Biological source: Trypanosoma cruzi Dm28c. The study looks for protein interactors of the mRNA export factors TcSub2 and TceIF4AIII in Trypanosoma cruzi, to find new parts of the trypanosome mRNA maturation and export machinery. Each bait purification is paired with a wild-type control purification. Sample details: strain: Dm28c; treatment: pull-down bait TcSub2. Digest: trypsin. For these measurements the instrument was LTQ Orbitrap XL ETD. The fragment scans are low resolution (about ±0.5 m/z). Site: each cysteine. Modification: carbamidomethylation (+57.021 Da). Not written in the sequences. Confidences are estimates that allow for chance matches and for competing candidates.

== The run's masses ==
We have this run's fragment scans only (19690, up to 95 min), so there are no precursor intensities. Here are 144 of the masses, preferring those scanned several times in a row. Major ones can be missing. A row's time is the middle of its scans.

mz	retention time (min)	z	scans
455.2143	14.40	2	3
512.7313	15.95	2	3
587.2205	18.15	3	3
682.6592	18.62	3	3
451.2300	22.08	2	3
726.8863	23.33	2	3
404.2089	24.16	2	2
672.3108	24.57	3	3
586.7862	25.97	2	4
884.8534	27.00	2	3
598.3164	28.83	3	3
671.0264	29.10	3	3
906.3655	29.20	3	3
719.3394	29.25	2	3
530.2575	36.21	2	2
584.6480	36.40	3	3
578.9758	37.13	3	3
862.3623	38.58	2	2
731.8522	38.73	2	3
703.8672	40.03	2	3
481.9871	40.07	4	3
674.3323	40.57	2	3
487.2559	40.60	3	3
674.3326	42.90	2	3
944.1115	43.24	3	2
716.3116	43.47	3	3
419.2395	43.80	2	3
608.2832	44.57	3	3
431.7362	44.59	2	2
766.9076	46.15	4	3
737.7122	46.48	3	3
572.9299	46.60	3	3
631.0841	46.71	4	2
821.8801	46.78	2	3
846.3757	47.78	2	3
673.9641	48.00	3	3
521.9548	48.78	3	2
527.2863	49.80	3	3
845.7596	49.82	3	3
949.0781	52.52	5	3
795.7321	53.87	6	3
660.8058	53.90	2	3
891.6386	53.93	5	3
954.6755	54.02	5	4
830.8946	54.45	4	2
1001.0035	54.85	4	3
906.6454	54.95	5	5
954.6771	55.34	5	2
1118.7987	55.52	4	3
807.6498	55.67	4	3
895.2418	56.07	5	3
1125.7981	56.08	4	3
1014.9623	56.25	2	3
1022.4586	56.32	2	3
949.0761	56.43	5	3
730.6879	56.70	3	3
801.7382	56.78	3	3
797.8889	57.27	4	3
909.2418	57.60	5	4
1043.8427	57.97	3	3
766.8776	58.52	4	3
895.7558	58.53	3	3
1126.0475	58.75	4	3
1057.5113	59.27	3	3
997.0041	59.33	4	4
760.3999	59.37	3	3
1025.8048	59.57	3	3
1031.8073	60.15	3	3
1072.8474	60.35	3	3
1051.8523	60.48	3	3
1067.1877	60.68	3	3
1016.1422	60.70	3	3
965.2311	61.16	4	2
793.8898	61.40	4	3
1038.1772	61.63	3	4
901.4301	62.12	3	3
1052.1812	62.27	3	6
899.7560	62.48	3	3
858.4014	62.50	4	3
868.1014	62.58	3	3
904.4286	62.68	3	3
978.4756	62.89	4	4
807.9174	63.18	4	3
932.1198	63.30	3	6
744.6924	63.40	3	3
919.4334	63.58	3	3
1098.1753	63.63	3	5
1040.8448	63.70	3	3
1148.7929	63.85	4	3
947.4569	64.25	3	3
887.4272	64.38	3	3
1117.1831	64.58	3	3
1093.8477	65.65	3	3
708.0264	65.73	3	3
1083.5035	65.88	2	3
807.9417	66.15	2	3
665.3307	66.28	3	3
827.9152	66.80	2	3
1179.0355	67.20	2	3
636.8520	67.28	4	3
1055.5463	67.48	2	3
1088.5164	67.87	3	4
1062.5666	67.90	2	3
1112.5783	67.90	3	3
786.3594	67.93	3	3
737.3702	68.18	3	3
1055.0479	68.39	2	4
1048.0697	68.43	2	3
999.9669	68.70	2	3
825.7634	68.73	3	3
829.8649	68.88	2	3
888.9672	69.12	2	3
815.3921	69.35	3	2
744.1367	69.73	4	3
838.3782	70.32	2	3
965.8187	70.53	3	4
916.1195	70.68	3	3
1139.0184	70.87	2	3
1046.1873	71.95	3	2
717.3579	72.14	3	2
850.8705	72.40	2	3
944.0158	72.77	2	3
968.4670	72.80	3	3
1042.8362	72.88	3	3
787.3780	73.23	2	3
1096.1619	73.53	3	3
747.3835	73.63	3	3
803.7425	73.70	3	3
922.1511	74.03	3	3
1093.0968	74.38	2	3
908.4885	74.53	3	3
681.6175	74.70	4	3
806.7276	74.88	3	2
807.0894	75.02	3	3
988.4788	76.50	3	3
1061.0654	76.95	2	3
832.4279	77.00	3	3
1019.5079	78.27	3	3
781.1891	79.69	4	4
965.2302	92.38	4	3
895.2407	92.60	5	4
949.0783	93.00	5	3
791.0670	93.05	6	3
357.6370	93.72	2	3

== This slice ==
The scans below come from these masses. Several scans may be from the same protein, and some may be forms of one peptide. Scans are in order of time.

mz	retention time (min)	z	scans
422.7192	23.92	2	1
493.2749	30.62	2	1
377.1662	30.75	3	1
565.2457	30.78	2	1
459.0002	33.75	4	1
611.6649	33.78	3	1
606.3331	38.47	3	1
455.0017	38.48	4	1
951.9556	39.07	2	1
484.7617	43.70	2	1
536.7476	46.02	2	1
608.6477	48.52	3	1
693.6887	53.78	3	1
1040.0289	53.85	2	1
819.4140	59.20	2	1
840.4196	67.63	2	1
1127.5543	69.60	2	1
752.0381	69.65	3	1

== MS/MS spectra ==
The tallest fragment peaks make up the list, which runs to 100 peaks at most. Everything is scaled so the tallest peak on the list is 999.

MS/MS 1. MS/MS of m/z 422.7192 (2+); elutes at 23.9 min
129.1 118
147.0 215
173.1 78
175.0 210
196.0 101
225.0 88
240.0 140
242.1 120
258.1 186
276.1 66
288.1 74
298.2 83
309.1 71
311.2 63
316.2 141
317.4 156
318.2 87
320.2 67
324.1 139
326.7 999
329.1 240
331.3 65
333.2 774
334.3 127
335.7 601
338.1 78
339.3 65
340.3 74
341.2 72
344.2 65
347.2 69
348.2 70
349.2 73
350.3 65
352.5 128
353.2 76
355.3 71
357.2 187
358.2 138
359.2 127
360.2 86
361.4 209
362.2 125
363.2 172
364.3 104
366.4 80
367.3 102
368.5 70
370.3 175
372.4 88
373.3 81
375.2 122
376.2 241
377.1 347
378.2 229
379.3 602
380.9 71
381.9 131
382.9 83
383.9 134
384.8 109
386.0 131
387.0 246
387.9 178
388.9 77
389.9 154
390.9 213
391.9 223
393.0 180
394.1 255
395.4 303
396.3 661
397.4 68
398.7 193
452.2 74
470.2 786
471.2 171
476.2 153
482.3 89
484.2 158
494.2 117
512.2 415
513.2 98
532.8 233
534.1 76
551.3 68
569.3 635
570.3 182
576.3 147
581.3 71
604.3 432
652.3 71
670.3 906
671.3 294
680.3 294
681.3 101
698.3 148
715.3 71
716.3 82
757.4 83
Fragment annotation: y5 = 670.3, y3 = 470.2, y2 = 333.2, y4 = 569.3, y6²⁺ = 379.3, y5²⁺ = 335.7, b5 = 512.2, y5 13C = 671.3, b6-H2O = 680.3, y1 or a2 = 147.0, b2 = 175.0, b3-H2O = 258.1, y4 13C = 570.3, y3 13C = 471.2, b6 = 698.3, y2-NH3 = 316.2, b4 = 375.2, y1-H2O = 129.1, b5-H2O = 494.2, b6-H2O 13C = 681.3, b5 13C = 513.2, y6 = 757.4, y3-H2O = 452.2, y5-H2O = 652.3, y4-H2O = 551.3, b3 = 276.1
Top hit: SSTVHWK, high

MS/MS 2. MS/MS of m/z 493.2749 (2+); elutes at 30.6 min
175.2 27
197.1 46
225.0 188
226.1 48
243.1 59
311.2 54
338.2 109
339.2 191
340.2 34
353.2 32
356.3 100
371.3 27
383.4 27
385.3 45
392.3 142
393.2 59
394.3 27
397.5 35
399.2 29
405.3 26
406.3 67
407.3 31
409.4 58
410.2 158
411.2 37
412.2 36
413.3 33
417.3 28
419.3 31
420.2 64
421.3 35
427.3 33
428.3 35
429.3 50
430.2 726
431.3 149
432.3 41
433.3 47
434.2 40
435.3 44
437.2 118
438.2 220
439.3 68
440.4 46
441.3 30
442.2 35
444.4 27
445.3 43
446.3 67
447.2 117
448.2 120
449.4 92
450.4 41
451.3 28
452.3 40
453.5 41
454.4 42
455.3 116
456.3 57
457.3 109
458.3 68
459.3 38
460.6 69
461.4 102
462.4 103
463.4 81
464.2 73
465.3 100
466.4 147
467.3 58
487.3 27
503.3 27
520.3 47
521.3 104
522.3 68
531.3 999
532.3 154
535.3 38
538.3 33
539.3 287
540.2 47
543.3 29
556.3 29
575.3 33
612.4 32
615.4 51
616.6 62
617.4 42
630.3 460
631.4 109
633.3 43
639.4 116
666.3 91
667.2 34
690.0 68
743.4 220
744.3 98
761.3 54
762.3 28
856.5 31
Fragment annotation: y5 = 531.3, y4 = 430.2, y6 = 630.3, b5-NH3 = 539.3, b4-NH3 = 438.2, y7 = 743.4, b3-NH3 = 339.2, b2-H2O = 225.0, y5 13C = 532.3, y4 13C = 431.3, b4-H2O = 437.2, b4 = 455.3, b3-H2O = 338.2, y6 13C = 631.4, b3 = 356.3, y7 13C = 744.3, b4-NH3 13C = 439.3, b2 = 243.1, b5-NH3 13C = 540.2, b5-H2O = 538.3, y6-H2O = 612.4, b5 = 556.3, y1 = 175.2
Top hit: QNLVTPASR, very high

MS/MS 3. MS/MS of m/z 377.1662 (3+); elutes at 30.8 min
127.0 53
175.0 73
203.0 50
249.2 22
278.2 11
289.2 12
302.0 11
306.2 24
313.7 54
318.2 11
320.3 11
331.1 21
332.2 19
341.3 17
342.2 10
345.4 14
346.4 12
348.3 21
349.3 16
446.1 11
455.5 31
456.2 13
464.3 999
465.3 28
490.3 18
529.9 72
Fragment annotation: y7²⁺ = 464.3, y8²⁺ = 529.9, y5²⁺ = 313.7, b2 = 203.0
Top hit: AMWDAHENR, very high

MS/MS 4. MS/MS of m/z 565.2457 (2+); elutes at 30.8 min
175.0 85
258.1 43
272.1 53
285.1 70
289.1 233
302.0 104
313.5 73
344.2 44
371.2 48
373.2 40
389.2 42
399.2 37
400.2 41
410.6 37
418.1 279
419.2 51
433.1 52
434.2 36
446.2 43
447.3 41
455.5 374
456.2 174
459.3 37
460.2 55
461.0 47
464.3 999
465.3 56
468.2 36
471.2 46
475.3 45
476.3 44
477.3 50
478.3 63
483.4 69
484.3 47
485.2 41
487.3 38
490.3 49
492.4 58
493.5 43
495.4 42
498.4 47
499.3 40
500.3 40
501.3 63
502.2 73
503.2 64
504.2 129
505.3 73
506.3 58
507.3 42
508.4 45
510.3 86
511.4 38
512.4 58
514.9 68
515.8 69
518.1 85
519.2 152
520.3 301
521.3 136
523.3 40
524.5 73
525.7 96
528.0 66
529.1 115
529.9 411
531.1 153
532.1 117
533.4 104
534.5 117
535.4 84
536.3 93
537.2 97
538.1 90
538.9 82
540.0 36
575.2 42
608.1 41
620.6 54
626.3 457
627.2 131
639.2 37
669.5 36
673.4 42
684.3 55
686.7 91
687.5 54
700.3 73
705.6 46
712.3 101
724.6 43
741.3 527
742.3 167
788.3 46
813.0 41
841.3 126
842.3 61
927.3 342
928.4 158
Fragment annotation: y7²⁺ = 464.3, y6 = 741.3, y5 = 626.3, y8²⁺ = 529.9, y7 = 927.3, y3 = 418.1, y2 = 289.1, y6 13C = 742.3, y7 13C = 928.4, y5 13C = 627.2, b4 = 504.2, b7 = 841.3, b6 = 712.3, y4-H2O = 537.2, y1 or a2 = 175.0, b7 13C = 842.3, y2-NH3 = 272.1, y3 13C = 419.2, b3 = 389.2, b5 = 575.2, y3-H2O = 400.2
Top hit: AMWDAHENR, very high

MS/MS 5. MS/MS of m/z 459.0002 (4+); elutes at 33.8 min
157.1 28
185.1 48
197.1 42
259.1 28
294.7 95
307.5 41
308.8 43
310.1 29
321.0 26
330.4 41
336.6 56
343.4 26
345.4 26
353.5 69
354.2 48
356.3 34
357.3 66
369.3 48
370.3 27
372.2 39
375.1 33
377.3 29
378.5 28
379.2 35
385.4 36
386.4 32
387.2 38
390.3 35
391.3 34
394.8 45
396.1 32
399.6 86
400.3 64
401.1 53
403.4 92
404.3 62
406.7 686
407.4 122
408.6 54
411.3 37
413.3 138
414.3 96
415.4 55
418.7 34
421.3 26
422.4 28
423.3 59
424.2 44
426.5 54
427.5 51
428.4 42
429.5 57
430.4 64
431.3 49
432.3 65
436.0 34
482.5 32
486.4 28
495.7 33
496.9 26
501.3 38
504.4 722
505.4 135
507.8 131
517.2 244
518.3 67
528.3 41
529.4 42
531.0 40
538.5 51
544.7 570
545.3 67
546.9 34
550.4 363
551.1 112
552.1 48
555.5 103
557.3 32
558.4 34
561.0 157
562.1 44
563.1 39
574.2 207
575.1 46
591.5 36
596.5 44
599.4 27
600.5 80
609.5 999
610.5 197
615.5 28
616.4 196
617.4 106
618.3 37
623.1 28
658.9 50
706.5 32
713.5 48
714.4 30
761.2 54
Fragment annotation: y11²⁺ = 609.5, y9²⁺ = 504.4, y11³⁺ = 406.7, y15³⁺ = 550.4, b5 = 517.2, y16³⁺ = 574.2, b6 = 616.4, y10²⁺ = 561.0, y14³⁺ = 507.8, b11-H2O²⁺ = 555.5, y7²⁺ = 403.4, b5 13C = 518.3, b2 = 185.1, b7 = 713.5, y6 = 706.5
Top hit: IAQGM[Oxidation]VPITTVSHHVAR, very high

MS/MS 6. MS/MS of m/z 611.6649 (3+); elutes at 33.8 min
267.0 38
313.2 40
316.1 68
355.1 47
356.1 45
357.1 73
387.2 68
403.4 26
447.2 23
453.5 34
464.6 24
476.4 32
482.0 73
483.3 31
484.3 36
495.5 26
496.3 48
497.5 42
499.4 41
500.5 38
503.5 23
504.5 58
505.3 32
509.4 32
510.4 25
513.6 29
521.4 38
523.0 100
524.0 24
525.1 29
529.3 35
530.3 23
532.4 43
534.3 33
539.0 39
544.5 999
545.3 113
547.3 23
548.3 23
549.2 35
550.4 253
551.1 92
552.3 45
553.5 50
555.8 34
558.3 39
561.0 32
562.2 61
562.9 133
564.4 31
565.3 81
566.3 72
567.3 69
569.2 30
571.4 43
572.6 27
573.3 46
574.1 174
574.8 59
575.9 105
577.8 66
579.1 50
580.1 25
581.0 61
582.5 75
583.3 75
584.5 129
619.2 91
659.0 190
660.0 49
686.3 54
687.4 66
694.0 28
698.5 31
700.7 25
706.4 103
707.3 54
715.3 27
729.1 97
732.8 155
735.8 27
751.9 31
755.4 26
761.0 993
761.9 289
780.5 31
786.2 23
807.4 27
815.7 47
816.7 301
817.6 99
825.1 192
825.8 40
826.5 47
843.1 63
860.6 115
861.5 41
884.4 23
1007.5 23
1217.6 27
Same neutral mass as scan 5, in a different charge state and at about the same time. Recurring here: scan 5's y6, y15³⁺ and y16³⁺.
Fragment annotation: y14²⁺ = 761.0, y15³⁺ = 550.4, y15²⁺ = 825.1, y12²⁺ = 659.0, y16³⁺ = 574.1, y13²⁺ = 732.8, y16²⁺ = 860.6, y6 = 706.4, y5 = 619.2, y6 13C = 707.3, b3 = 313.2, y11 = 1217.6, y9 = 1007.5
Top hit: IAQGM[Oxidation]VPITTVSHHVAR, very high

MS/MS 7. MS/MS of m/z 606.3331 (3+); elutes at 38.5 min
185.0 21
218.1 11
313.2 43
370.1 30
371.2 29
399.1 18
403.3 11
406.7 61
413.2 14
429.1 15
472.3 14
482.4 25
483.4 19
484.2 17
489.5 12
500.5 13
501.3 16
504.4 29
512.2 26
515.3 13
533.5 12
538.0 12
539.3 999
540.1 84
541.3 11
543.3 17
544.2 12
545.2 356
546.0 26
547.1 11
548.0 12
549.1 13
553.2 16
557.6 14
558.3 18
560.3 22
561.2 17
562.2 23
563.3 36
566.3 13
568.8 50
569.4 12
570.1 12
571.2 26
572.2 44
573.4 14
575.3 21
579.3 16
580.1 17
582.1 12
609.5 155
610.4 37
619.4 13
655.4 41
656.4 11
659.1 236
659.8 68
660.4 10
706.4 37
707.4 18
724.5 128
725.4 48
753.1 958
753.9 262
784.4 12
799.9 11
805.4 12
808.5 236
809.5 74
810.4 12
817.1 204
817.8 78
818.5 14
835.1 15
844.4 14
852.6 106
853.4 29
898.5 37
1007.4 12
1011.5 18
Compared with scan 5, this peptide measures about 15.99 Da lighter. The peaks in common include that scan's b2, y6, y9²⁺ and y11²⁺. Moved by the same mass, divided by the ion's charge: scan 5's y15³⁺ to 545.2, y16³⁺ to 568.8.
Fragment annotation: y15-H2O³⁺ = 539.3, y14²⁺ = 753.1, y15³⁺ = 545.2, y12²⁺ = 659.1, y15²⁺ = 817.1, y11²⁺ = 609.5, y13²⁺ = 724.5, y16²⁺ = 852.6, y16³⁺ = 568.8, b3 = 313.2, y6 = 706.4, b4 = 370.1, y9²⁺ = 504.4, y4 = 482.4, b2 = 185.0, y6 13C = 707.4
Top hit: IAQGMVPITTVSHHVAR, very high

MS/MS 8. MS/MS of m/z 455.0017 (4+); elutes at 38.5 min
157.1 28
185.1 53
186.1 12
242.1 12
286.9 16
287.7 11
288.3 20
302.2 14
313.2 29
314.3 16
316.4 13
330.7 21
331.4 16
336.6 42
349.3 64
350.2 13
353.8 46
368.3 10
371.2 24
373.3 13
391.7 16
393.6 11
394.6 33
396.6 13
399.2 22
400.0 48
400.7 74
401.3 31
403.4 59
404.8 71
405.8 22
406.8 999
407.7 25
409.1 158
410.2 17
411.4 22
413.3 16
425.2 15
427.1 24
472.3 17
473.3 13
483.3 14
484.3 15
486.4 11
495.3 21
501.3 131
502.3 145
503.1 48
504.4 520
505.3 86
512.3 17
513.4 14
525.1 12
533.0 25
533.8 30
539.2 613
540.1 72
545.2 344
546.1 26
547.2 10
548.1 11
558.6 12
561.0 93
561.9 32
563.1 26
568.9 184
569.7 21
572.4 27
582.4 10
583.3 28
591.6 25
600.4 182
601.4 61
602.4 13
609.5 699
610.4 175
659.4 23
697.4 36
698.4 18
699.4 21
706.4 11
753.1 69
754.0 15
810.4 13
Same neutral mass as scan 7, in a different charge state and at about the same time. The peaks in common include that scan's b2, b3, y9²⁺, y11²⁺, y14²⁺, y15³⁺ and y16³⁺.
Fragment annotation: y11³⁺ = 406.8, y11²⁺ = 609.5, y9²⁺ = 504.4, y15³⁺ = 545.2, y16³⁺ = 568.9, y14³⁺ = 502.3, b5 = 501.3, y10²⁺ = 561.0, y14²⁺ = 753.1, b2 = 185.1, b7 = 697.4, b3 = 313.2, b6-NH3 = 583.3, b7 13C = 698.4
Top hit: IAQGMVPITTVSHHVAR, very high

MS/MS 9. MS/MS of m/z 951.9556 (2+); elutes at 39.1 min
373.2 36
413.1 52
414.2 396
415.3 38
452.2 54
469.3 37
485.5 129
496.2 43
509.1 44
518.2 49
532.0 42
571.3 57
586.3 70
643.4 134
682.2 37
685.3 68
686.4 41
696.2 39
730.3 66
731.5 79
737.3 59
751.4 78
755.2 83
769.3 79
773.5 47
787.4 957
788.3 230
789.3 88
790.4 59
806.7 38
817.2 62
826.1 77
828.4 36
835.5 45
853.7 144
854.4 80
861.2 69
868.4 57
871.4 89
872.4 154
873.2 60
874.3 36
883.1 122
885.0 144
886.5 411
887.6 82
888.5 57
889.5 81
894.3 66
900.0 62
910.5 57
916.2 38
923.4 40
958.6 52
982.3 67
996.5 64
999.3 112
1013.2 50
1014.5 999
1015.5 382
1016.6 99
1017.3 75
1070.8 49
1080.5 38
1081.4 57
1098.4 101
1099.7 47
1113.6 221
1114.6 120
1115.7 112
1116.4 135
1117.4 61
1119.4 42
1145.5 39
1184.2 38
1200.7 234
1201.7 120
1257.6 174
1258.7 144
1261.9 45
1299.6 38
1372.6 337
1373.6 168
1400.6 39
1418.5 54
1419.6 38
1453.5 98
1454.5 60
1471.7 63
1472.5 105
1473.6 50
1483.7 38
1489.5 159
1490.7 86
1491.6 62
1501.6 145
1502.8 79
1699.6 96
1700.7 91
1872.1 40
Fragment annotation: y12 = 1014.5, y9 = 787.4, y10 = 886.5, y4 = 414.2, y12 13C = 1015.5, y16 = 1372.6, y14 = 1200.7, y9 13C = 788.3, y13 = 1113.6, y15 = 1257.6, y16 13C = 1373.6, b17 = 1489.5, b9-NH3 = 872.4, y17 = 1501.6, y15 13C = 1258.7, b12 = 1116.4, y7 = 643.4, y14 13C = 1201.7, y13 13C = 1114.6, b11-H2O = 999.3, b17-NH3 = 1472.5, b12-H2O = 1098.4, b19 = 1699.6, b19 13C = 1700.7, b9-H2O = 871.4, b17 13C = 1490.7, y10 13C = 887.6, b9 = 889.5, y9-H2O = 769.3, y17 13C = 1502.8, y17²⁺ = 751.4, b11 = 1017.3, y6 = 586.3, b7-H2O = 685.3, y8 = 730.3, y12-H2O = 996.5, b17-H2O = 1471.7, b12 13C = 1117.4, b9-NH3 13C = 873.2, y10-H2O = 868.4, b16 = 1418.5, b17-NH3 13C = 1473.6, b16-H2O = 1400.6, a13 = 1145.5, b16 13C = 1419.6, y4 13C = 415.3, y17-H2O = 1483.7, b15-H2O = 1299.6
Top hit: SANEEN[Deamidated]GSVGAVGSGTAPIGK, high

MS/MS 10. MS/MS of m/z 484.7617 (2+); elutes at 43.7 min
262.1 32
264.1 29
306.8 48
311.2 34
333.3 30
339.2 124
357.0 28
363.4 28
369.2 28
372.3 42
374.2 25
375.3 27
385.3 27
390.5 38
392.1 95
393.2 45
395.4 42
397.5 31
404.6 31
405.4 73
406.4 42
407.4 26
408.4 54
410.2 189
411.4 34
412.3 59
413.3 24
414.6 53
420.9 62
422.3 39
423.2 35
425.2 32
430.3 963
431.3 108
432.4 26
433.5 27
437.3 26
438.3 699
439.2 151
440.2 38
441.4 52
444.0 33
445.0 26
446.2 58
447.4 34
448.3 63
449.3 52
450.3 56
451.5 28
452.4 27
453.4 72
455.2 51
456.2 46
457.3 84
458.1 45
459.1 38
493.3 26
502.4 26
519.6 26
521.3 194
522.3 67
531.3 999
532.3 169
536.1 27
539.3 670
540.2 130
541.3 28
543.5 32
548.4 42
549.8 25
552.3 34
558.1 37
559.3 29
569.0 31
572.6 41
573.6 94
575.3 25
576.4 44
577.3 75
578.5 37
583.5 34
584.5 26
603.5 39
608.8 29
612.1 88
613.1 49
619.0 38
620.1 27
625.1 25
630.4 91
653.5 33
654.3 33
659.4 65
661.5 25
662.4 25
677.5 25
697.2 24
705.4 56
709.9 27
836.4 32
Against scan 2, this peptide measures about 17.03 Da lighter. Recurring here: scan 2's y4, y5 and y6. Shifted by that mass: that scan's b3 to 339.2, b4 to 438.3, b5 to 539.3.
Fragment annotation: y5 = 531.3, y4 = 430.3, b4 = 438.3, b5 = 539.3, b5-H2O = 521.3, a4 = 410.2, y5 13C = 532.3, b4 13C = 439.2, b5 13C = 540.2, b3 = 339.2, y4 13C = 431.3, y6 = 630.4, y2 = 262.1, y3 = 333.3
Top hit: [Gln->pyro-Glu]-QNLVTPASR, very high

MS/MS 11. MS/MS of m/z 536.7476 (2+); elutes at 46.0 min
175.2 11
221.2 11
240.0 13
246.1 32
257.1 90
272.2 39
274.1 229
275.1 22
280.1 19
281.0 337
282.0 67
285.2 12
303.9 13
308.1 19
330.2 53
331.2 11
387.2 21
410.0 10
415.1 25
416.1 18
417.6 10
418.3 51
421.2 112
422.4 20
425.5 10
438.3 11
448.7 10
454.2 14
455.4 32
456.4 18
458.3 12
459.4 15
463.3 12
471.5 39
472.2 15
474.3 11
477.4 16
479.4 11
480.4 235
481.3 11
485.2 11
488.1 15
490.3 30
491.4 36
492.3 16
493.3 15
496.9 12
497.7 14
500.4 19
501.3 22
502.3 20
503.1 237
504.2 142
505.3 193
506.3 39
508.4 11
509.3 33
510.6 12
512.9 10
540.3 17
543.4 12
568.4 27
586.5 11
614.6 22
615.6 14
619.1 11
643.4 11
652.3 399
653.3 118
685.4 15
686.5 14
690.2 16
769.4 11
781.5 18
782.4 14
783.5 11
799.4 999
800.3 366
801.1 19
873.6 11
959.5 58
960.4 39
Fragment annotation: y6 = 799.4, y5 = 652.3, y6 13C = 800.3, y7²⁺ = 480.4, b2 = 274.1, y4 = 505.3, y5 13C = 653.3, b3 = 421.2, b2-NH3 = 257.1, y7 = 959.5, y3 = 418.3, y4 13C = 506.3, y7 13C = 960.4, a2 = 246.1, b4 = 568.4, b3 13C = 422.4
Top hit: ICFFSNER, very high

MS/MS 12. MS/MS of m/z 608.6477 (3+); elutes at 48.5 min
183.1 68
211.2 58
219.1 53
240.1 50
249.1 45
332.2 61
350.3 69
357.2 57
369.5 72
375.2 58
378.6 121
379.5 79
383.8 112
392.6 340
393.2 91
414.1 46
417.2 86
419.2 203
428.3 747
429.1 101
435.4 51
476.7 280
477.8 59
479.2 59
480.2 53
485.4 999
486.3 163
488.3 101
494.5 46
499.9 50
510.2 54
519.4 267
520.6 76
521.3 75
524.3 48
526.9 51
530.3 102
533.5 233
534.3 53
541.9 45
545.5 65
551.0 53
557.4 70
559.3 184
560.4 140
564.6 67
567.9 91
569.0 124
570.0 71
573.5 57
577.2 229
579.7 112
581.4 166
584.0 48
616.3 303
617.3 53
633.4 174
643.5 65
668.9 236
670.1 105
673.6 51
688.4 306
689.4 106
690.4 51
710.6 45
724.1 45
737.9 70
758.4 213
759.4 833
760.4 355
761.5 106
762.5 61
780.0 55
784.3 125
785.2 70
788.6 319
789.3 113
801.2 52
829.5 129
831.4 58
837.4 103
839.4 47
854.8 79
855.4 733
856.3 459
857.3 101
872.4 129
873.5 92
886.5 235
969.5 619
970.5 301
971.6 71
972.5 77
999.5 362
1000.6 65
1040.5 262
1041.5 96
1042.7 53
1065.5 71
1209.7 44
Fragment annotation: y9²⁺ = 485.4, y7 = 759.4, b8²⁺ = 428.3, b8 = 855.4, y9 = 969.5, b8 13C = 856.3, y7 13C = 760.4, b7²⁺ = 392.6, y15²⁺ = 788.6, y6 = 688.4, b5 = 616.3, y9 13C = 970.5, y10 = 1040.5, b13²⁺ = 668.9, b10²⁺ = 533.5, b8-H2O²⁺ = 419.2, y5 = 559.3, b12²⁺ = 633.4, y8 = 872.4, b7 = 784.3, b11²⁺ = 569.0, y6 13C = 689.4, b8-H2O = 837.4, y4 = 488.3, y10 13C = 1041.5, y8 13C = 873.5, b10 = 1065.5, b7 13C = 785.2, y14²⁺ = 737.9, b4 = 479.2, y3 = 375.2, b5 13C = 617.3, y13²⁺ = 673.6, b4²⁺ = 240.1, b16²⁺ = 839.4, b2 = 249.1
Top hit: [Gln->pyro-Glu]-QHTEHPAAPIAEAILDK, very high

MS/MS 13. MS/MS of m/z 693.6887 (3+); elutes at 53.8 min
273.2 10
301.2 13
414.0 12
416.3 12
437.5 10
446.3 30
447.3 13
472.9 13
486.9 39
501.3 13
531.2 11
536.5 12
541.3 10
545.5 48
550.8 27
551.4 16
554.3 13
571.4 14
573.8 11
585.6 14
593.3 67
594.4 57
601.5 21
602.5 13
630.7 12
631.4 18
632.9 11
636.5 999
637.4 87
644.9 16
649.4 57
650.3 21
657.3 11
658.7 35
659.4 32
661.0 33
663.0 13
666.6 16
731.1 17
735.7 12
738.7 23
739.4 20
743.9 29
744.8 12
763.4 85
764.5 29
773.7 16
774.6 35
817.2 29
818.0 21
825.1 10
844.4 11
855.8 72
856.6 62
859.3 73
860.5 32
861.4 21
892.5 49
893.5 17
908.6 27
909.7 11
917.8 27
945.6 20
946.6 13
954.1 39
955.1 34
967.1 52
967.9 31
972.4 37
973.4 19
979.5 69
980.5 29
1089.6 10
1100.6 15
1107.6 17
Fragment annotation: y7 = 763.4, b8 = 859.3, y9 = 979.5, y5 = 593.3, b18²⁺ = 967.1, y8 = 892.5, b9²⁺ = 486.9, b9 = 972.4, b12²⁺ = 658.7, b8 13C = 860.5, y4 = 446.3, b14²⁺ = 743.9, y9 13C = 980.5, y7 13C = 764.5, b10²⁺ = 550.8, b9 13C = 973.4, y8 13C = 893.5
Top hit: AVDRECGALQSEAVFSLVK, very high

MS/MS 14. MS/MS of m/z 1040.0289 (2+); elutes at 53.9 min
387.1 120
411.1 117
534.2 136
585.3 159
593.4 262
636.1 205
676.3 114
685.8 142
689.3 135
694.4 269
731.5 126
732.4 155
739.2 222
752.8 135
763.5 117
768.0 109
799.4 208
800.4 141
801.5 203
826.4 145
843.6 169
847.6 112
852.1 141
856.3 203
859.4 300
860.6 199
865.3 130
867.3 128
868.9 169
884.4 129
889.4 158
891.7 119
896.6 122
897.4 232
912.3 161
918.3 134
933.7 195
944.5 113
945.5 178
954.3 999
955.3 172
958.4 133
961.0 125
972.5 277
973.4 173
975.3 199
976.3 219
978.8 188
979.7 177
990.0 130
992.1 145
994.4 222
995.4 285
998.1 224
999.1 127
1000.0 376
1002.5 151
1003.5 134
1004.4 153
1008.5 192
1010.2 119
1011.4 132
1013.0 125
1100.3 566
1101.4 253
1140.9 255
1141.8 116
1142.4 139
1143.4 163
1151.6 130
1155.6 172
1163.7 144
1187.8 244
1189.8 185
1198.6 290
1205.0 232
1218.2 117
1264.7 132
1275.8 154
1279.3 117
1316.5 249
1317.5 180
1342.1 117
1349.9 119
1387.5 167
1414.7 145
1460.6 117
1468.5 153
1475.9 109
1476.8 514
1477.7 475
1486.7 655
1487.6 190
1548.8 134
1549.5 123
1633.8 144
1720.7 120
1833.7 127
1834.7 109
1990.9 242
The same neutral mass as scan 13, at another charge and at about the same time. The peaks in common include that scan's b8, b9, y5 and y7.
Fragment annotation: b14 = 1486.7, b10 = 1100.3, b8 = 859.4, b9 = 972.5, y5 = 593.4, b10 13C = 1101.4, b12 = 1316.5, y18-NH3 = 1990.9, b14 13C = 1487.6, b12 13C = 1317.5, b9 13C = 973.4, b13 = 1387.5, b15 = 1633.8, y7 = 763.5, a9 = 944.5
Top hit: AVDRECGALQSEAVFSLVK, very high

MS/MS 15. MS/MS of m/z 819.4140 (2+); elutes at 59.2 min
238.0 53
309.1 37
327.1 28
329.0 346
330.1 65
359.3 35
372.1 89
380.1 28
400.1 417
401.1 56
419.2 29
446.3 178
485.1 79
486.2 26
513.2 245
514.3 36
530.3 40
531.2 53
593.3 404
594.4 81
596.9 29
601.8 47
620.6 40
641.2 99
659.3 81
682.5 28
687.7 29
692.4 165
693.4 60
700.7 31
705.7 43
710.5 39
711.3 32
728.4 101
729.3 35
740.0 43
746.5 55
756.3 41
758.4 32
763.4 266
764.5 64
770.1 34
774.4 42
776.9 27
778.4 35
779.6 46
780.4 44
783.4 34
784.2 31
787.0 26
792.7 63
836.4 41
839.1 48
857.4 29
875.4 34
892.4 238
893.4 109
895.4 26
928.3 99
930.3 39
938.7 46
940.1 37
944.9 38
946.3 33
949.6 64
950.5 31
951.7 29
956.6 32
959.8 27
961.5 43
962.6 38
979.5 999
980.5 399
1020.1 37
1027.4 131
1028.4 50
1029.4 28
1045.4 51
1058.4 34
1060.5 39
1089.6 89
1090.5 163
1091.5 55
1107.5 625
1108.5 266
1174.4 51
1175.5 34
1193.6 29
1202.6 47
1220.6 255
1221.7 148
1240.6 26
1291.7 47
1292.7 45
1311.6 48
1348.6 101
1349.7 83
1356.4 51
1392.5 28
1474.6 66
Against scan 14, this peptide measures about 441.23 Da lighter. Recurring here: that scan's y5 and y7. Moved by the same mass: scan 14's b9 to 531.2 (b5 here), b10 to 659.3 (b6 here), b13 to 946.3 (b9 here), b14 to 1045.4 (b10 here).
Fragment annotation: y9 = 979.5, y10 = 1107.5, b4-H2O = 400.1, y5 = 593.3, y9 13C = 980.5, b3-H2O = 329.0, y10 13C = 1108.5, y7 = 763.4, y11 = 1220.6, b5-H2O = 513.2, y8 = 892.4, y4 = 446.3, y6 = 692.4, y10-NH3 = 1090.5, y11 13C = 1221.7, b10-H2O = 1027.4, y8 13C = 893.4, y13 = 1348.6, b7-H2O = 728.4, b6-H2O = 641.2, b9-H2O = 928.3, y10-H2O = 1089.6, y13 13C = 1349.7, b6 = 659.3, y5 13C = 594.4, b14-NH3 = 1474.6, y7 13C = 764.5, y6 13C = 693.4, b4-H2O 13C = 401.1, y10-NH3 13C = 1091.5, b5 = 531.2, b10 = 1045.4, b11-H2O = 1174.4, y11-H2O = 1202.6, y12 = 1291.7, y12 13C = 1292.7, y9-H2O = 961.5, b5-H2O 13C = 514.3, y3 = 359.3, b9 = 946.3, b8-H2O = 857.4, b13 = 1392.5
Top hit: ECGALQSEAVFSLVK, very high

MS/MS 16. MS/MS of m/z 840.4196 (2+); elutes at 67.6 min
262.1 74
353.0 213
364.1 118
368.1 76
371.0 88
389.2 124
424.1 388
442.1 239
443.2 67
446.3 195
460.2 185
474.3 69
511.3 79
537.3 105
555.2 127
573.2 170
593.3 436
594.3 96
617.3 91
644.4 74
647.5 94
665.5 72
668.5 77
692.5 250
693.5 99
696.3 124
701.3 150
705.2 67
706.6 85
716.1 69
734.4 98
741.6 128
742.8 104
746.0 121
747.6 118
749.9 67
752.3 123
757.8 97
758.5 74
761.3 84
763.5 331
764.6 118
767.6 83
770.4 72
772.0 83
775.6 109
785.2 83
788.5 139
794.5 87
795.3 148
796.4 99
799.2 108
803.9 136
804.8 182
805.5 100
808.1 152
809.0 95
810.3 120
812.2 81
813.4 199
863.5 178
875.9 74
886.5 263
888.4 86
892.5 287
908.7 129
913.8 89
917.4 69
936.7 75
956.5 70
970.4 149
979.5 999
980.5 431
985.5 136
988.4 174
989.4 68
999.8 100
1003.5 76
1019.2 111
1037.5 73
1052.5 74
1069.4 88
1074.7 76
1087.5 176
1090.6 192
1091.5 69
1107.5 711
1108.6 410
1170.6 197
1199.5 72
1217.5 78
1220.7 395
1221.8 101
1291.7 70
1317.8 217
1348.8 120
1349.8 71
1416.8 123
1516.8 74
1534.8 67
Against scan 15, the neutral mass is about 42.01 Da heavier. The peaks in common include scan 15's y6, y7, y8, y9, y10, y11, y12 and y13. Shifted by that mass: scan 15's b5 to 573.2, b6 to 701.3, b9 to 988.4, b10 to 1087.5.
Fragment annotation: y9 = 979.5, y10 = 1107.5, y5 = 593.3, y9 13C = 980.5, y10 13C = 1108.6, y11 = 1220.7, y7 = 763.5, y8 = 892.5, y6 = 692.5, b4-H2O = 442.1, y4 = 446.3, y10-NH3 = 1090.6, b4 = 460.2, b10 = 1087.5, b9 = 988.4, b5 = 573.2, b6 = 701.3, b9-H2O = 970.4, b7 = 788.5, b5-H2O = 555.2, b3 = 389.2, y13 = 1348.8, y7 13C = 764.6, y11 13C = 1221.8, y6 13C = 693.5, y5 13C = 594.3, b10-H2O = 1069.4, b3-H2O = 371.0, b11-NH3 = 1217.5, b14-NH3 = 1516.8, b7-H2O = 770.4, y13 13C = 1349.8, y12 = 1291.7, b8 = 917.4, y10-NH3 13C = 1091.5, b9 13C = 989.4, b4-H2O 13C = 443.2
Top hit: [Acetyl]-ECGALQSEAVFSLVK, moderate

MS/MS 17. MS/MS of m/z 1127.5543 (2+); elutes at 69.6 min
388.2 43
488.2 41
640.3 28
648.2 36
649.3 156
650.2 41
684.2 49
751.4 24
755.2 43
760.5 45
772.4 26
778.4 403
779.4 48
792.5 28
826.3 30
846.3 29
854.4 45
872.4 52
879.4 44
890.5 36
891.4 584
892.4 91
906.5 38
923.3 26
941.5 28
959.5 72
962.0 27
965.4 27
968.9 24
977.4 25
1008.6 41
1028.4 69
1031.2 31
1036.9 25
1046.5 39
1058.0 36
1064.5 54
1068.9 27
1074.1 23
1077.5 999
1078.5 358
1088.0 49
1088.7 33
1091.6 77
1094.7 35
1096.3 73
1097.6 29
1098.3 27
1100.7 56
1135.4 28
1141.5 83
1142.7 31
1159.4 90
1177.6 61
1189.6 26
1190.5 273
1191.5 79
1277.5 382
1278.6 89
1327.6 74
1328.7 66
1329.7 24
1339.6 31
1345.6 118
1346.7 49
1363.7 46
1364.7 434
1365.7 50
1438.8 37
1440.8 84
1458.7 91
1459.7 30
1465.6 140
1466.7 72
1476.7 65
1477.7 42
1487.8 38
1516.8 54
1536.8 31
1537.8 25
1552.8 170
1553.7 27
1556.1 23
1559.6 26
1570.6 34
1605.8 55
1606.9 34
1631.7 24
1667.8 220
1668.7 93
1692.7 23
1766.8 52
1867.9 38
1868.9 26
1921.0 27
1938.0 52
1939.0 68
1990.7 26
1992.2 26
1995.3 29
Fragment annotation: y9 = 1077.5, y8 = 891.4, y12 = 1364.7, y7 = 778.4, y11 = 1277.5, y9 13C = 1078.5, y10 = 1190.5, y15 = 1667.8, y14 = 1552.8, y6 = 649.3, y13 = 1465.6, b13-H2O = 1345.6, y15 13C = 1668.7, y8 13C = 892.4, b14-H2O = 1458.7, b12-H2O = 1159.4, y11 13C = 1278.6, y10 13C = 1191.5, y13 13C = 1466.7, b18 13C = 1939.0, b14 = 1476.7, b12 = 1177.6, b15 = 1605.8, b11 = 1064.5, y16 = 1766.8, b9-H2O = 872.4, b18 = 1938.0, y12 13C = 1365.7, b7-H2O = 684.2, y7 13C = 779.4, b13 = 1363.7, y4 = 388.2, b14 13C = 1477.7, b5 = 488.2, y6 13C = 650.2, y17 = 1867.9, b9 = 890.5, b15 13C = 1606.9, b14-H2O 13C = 1459.7, y14 13C = 1553.7, y17 13C = 1868.9, b10 = 977.4
Top hit: GTDLTVDSTSSLWIENFAAAR, very high

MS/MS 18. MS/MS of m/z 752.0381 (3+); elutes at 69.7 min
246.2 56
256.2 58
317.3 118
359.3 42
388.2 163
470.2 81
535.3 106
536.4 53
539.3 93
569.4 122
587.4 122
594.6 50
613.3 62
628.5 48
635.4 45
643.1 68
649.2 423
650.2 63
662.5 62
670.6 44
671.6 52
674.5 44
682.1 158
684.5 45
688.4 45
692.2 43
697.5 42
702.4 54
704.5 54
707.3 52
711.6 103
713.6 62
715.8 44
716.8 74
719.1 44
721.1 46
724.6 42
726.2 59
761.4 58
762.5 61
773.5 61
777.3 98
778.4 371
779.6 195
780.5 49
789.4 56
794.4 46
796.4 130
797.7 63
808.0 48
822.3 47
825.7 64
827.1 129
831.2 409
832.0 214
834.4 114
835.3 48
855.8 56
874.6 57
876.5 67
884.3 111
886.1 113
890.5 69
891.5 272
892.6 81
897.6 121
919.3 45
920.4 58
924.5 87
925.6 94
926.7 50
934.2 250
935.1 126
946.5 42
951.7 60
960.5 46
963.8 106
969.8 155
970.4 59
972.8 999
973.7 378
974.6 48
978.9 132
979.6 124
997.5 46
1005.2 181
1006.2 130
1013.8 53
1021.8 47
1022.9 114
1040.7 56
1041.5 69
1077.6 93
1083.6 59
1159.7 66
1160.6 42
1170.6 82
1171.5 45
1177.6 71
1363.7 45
The same neutral mass as scan 17, in a different charge state and at about the same time. Recurring here: scan 17's b9, b12, b13, y4, y6, y7, y8 and y9.
Fragment annotation: y6 = 649.2, y7 = 778.4, y8 = 891.5, b17²⁺ or y17²⁺ = 934.2, y7 13C = 779.6, b19²⁺ = 1005.2, y4 = 388.2, b18²⁺ = 969.8, b6 = 587.4, y3 = 317.3, y15²⁺ = 834.4, y16²⁺ = 884.3, y5 = 535.3, y14²⁺ = 777.3, y9 = 1077.6, y9²⁺ = 539.3, y8 13C = 892.6, b5-H2O = 470.2, b12 = 1177.6, b9 = 890.5, y6 13C = 650.2, b3-H2O = 256.2, b8 = 789.4, b7 = 702.4, b13 = 1363.7
Top hit: GTDLTVDSTSSLWIENFAAAR, very high

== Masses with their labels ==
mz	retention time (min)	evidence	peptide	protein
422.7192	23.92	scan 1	SSTVHWK	Uncharacterized protein (V5BUH4)
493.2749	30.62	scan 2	QNLVTPASR	Uncharacterized protein (V5BUH4)
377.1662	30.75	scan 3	AMWDAHENR	Uncharacterized protein (V5BUH4)
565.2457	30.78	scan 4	AMWDAHENR	Uncharacterized protein (V5BUH4)
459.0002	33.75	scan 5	IAQGM[Oxidation]VPITTVSHHVAR	Uncharacterized protein (V5BUH4)
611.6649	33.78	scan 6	IAQGM[Oxidation]VPITTVSHHVAR	Uncharacterized protein (V5BUH4)
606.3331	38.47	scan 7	IAQGMVPITTVSHHVAR	Uncharacterized protein (V5BUH4)
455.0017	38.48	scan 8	IAQGMVPITTVSHHVAR	Uncharacterized protein (V5BUH4)
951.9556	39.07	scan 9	SANEEN[Deamidated]GSVGAVGSGTAPIGK	Uncharacterized protein (V5BUH4)
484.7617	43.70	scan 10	[Gln->pyro-Glu]-QNLVTPASR	Uncharacterized protein (V5BUH4)
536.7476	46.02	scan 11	ICFFSNER	Uncharacterized protein (V5BUH4)
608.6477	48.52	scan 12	[Gln->pyro-Glu]-QHTEHPAAPIAEAILDK	Uncharacterized protein (V5BUH4)
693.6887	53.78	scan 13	AVDRECGALQSEAVFSLVK	Uncharacterized protein (V5BUH4)
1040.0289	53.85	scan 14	AVDRECGALQSEAVFSLVK	Uncharacterized protein (V5BUH4)
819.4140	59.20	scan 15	ECGALQSEAVFSLVK	Uncharacterized protein (V5BUH4)
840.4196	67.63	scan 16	[Acetyl]-ECGALQSEAVFSLVK (uncertain)	Uncharacterized protein (V5BUH4), if the peptide is right
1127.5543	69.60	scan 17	GTDLTVDSTSSLWIENFAAAR	Uncharacterized protein (V5BUH4)
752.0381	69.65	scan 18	GTDLTVDSTSSLWIENFAAAR	Uncharacterized protein (V5BUH4)

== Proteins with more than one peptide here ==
- Scans 1, 2, 3, 4, 5, 6, 7, 8, 9, 10, 11, 12, 13, 14, 15, 17 and 18: 10 peptides of Uncharacterized protein (TCDM_01305, V5BUH4). These scans cover residues 410-436, 444-452, 484-504, 528-544, 596-616, 622-638, 657-665 and 673-679 of its 724 residues. Scan 16 may belong here too.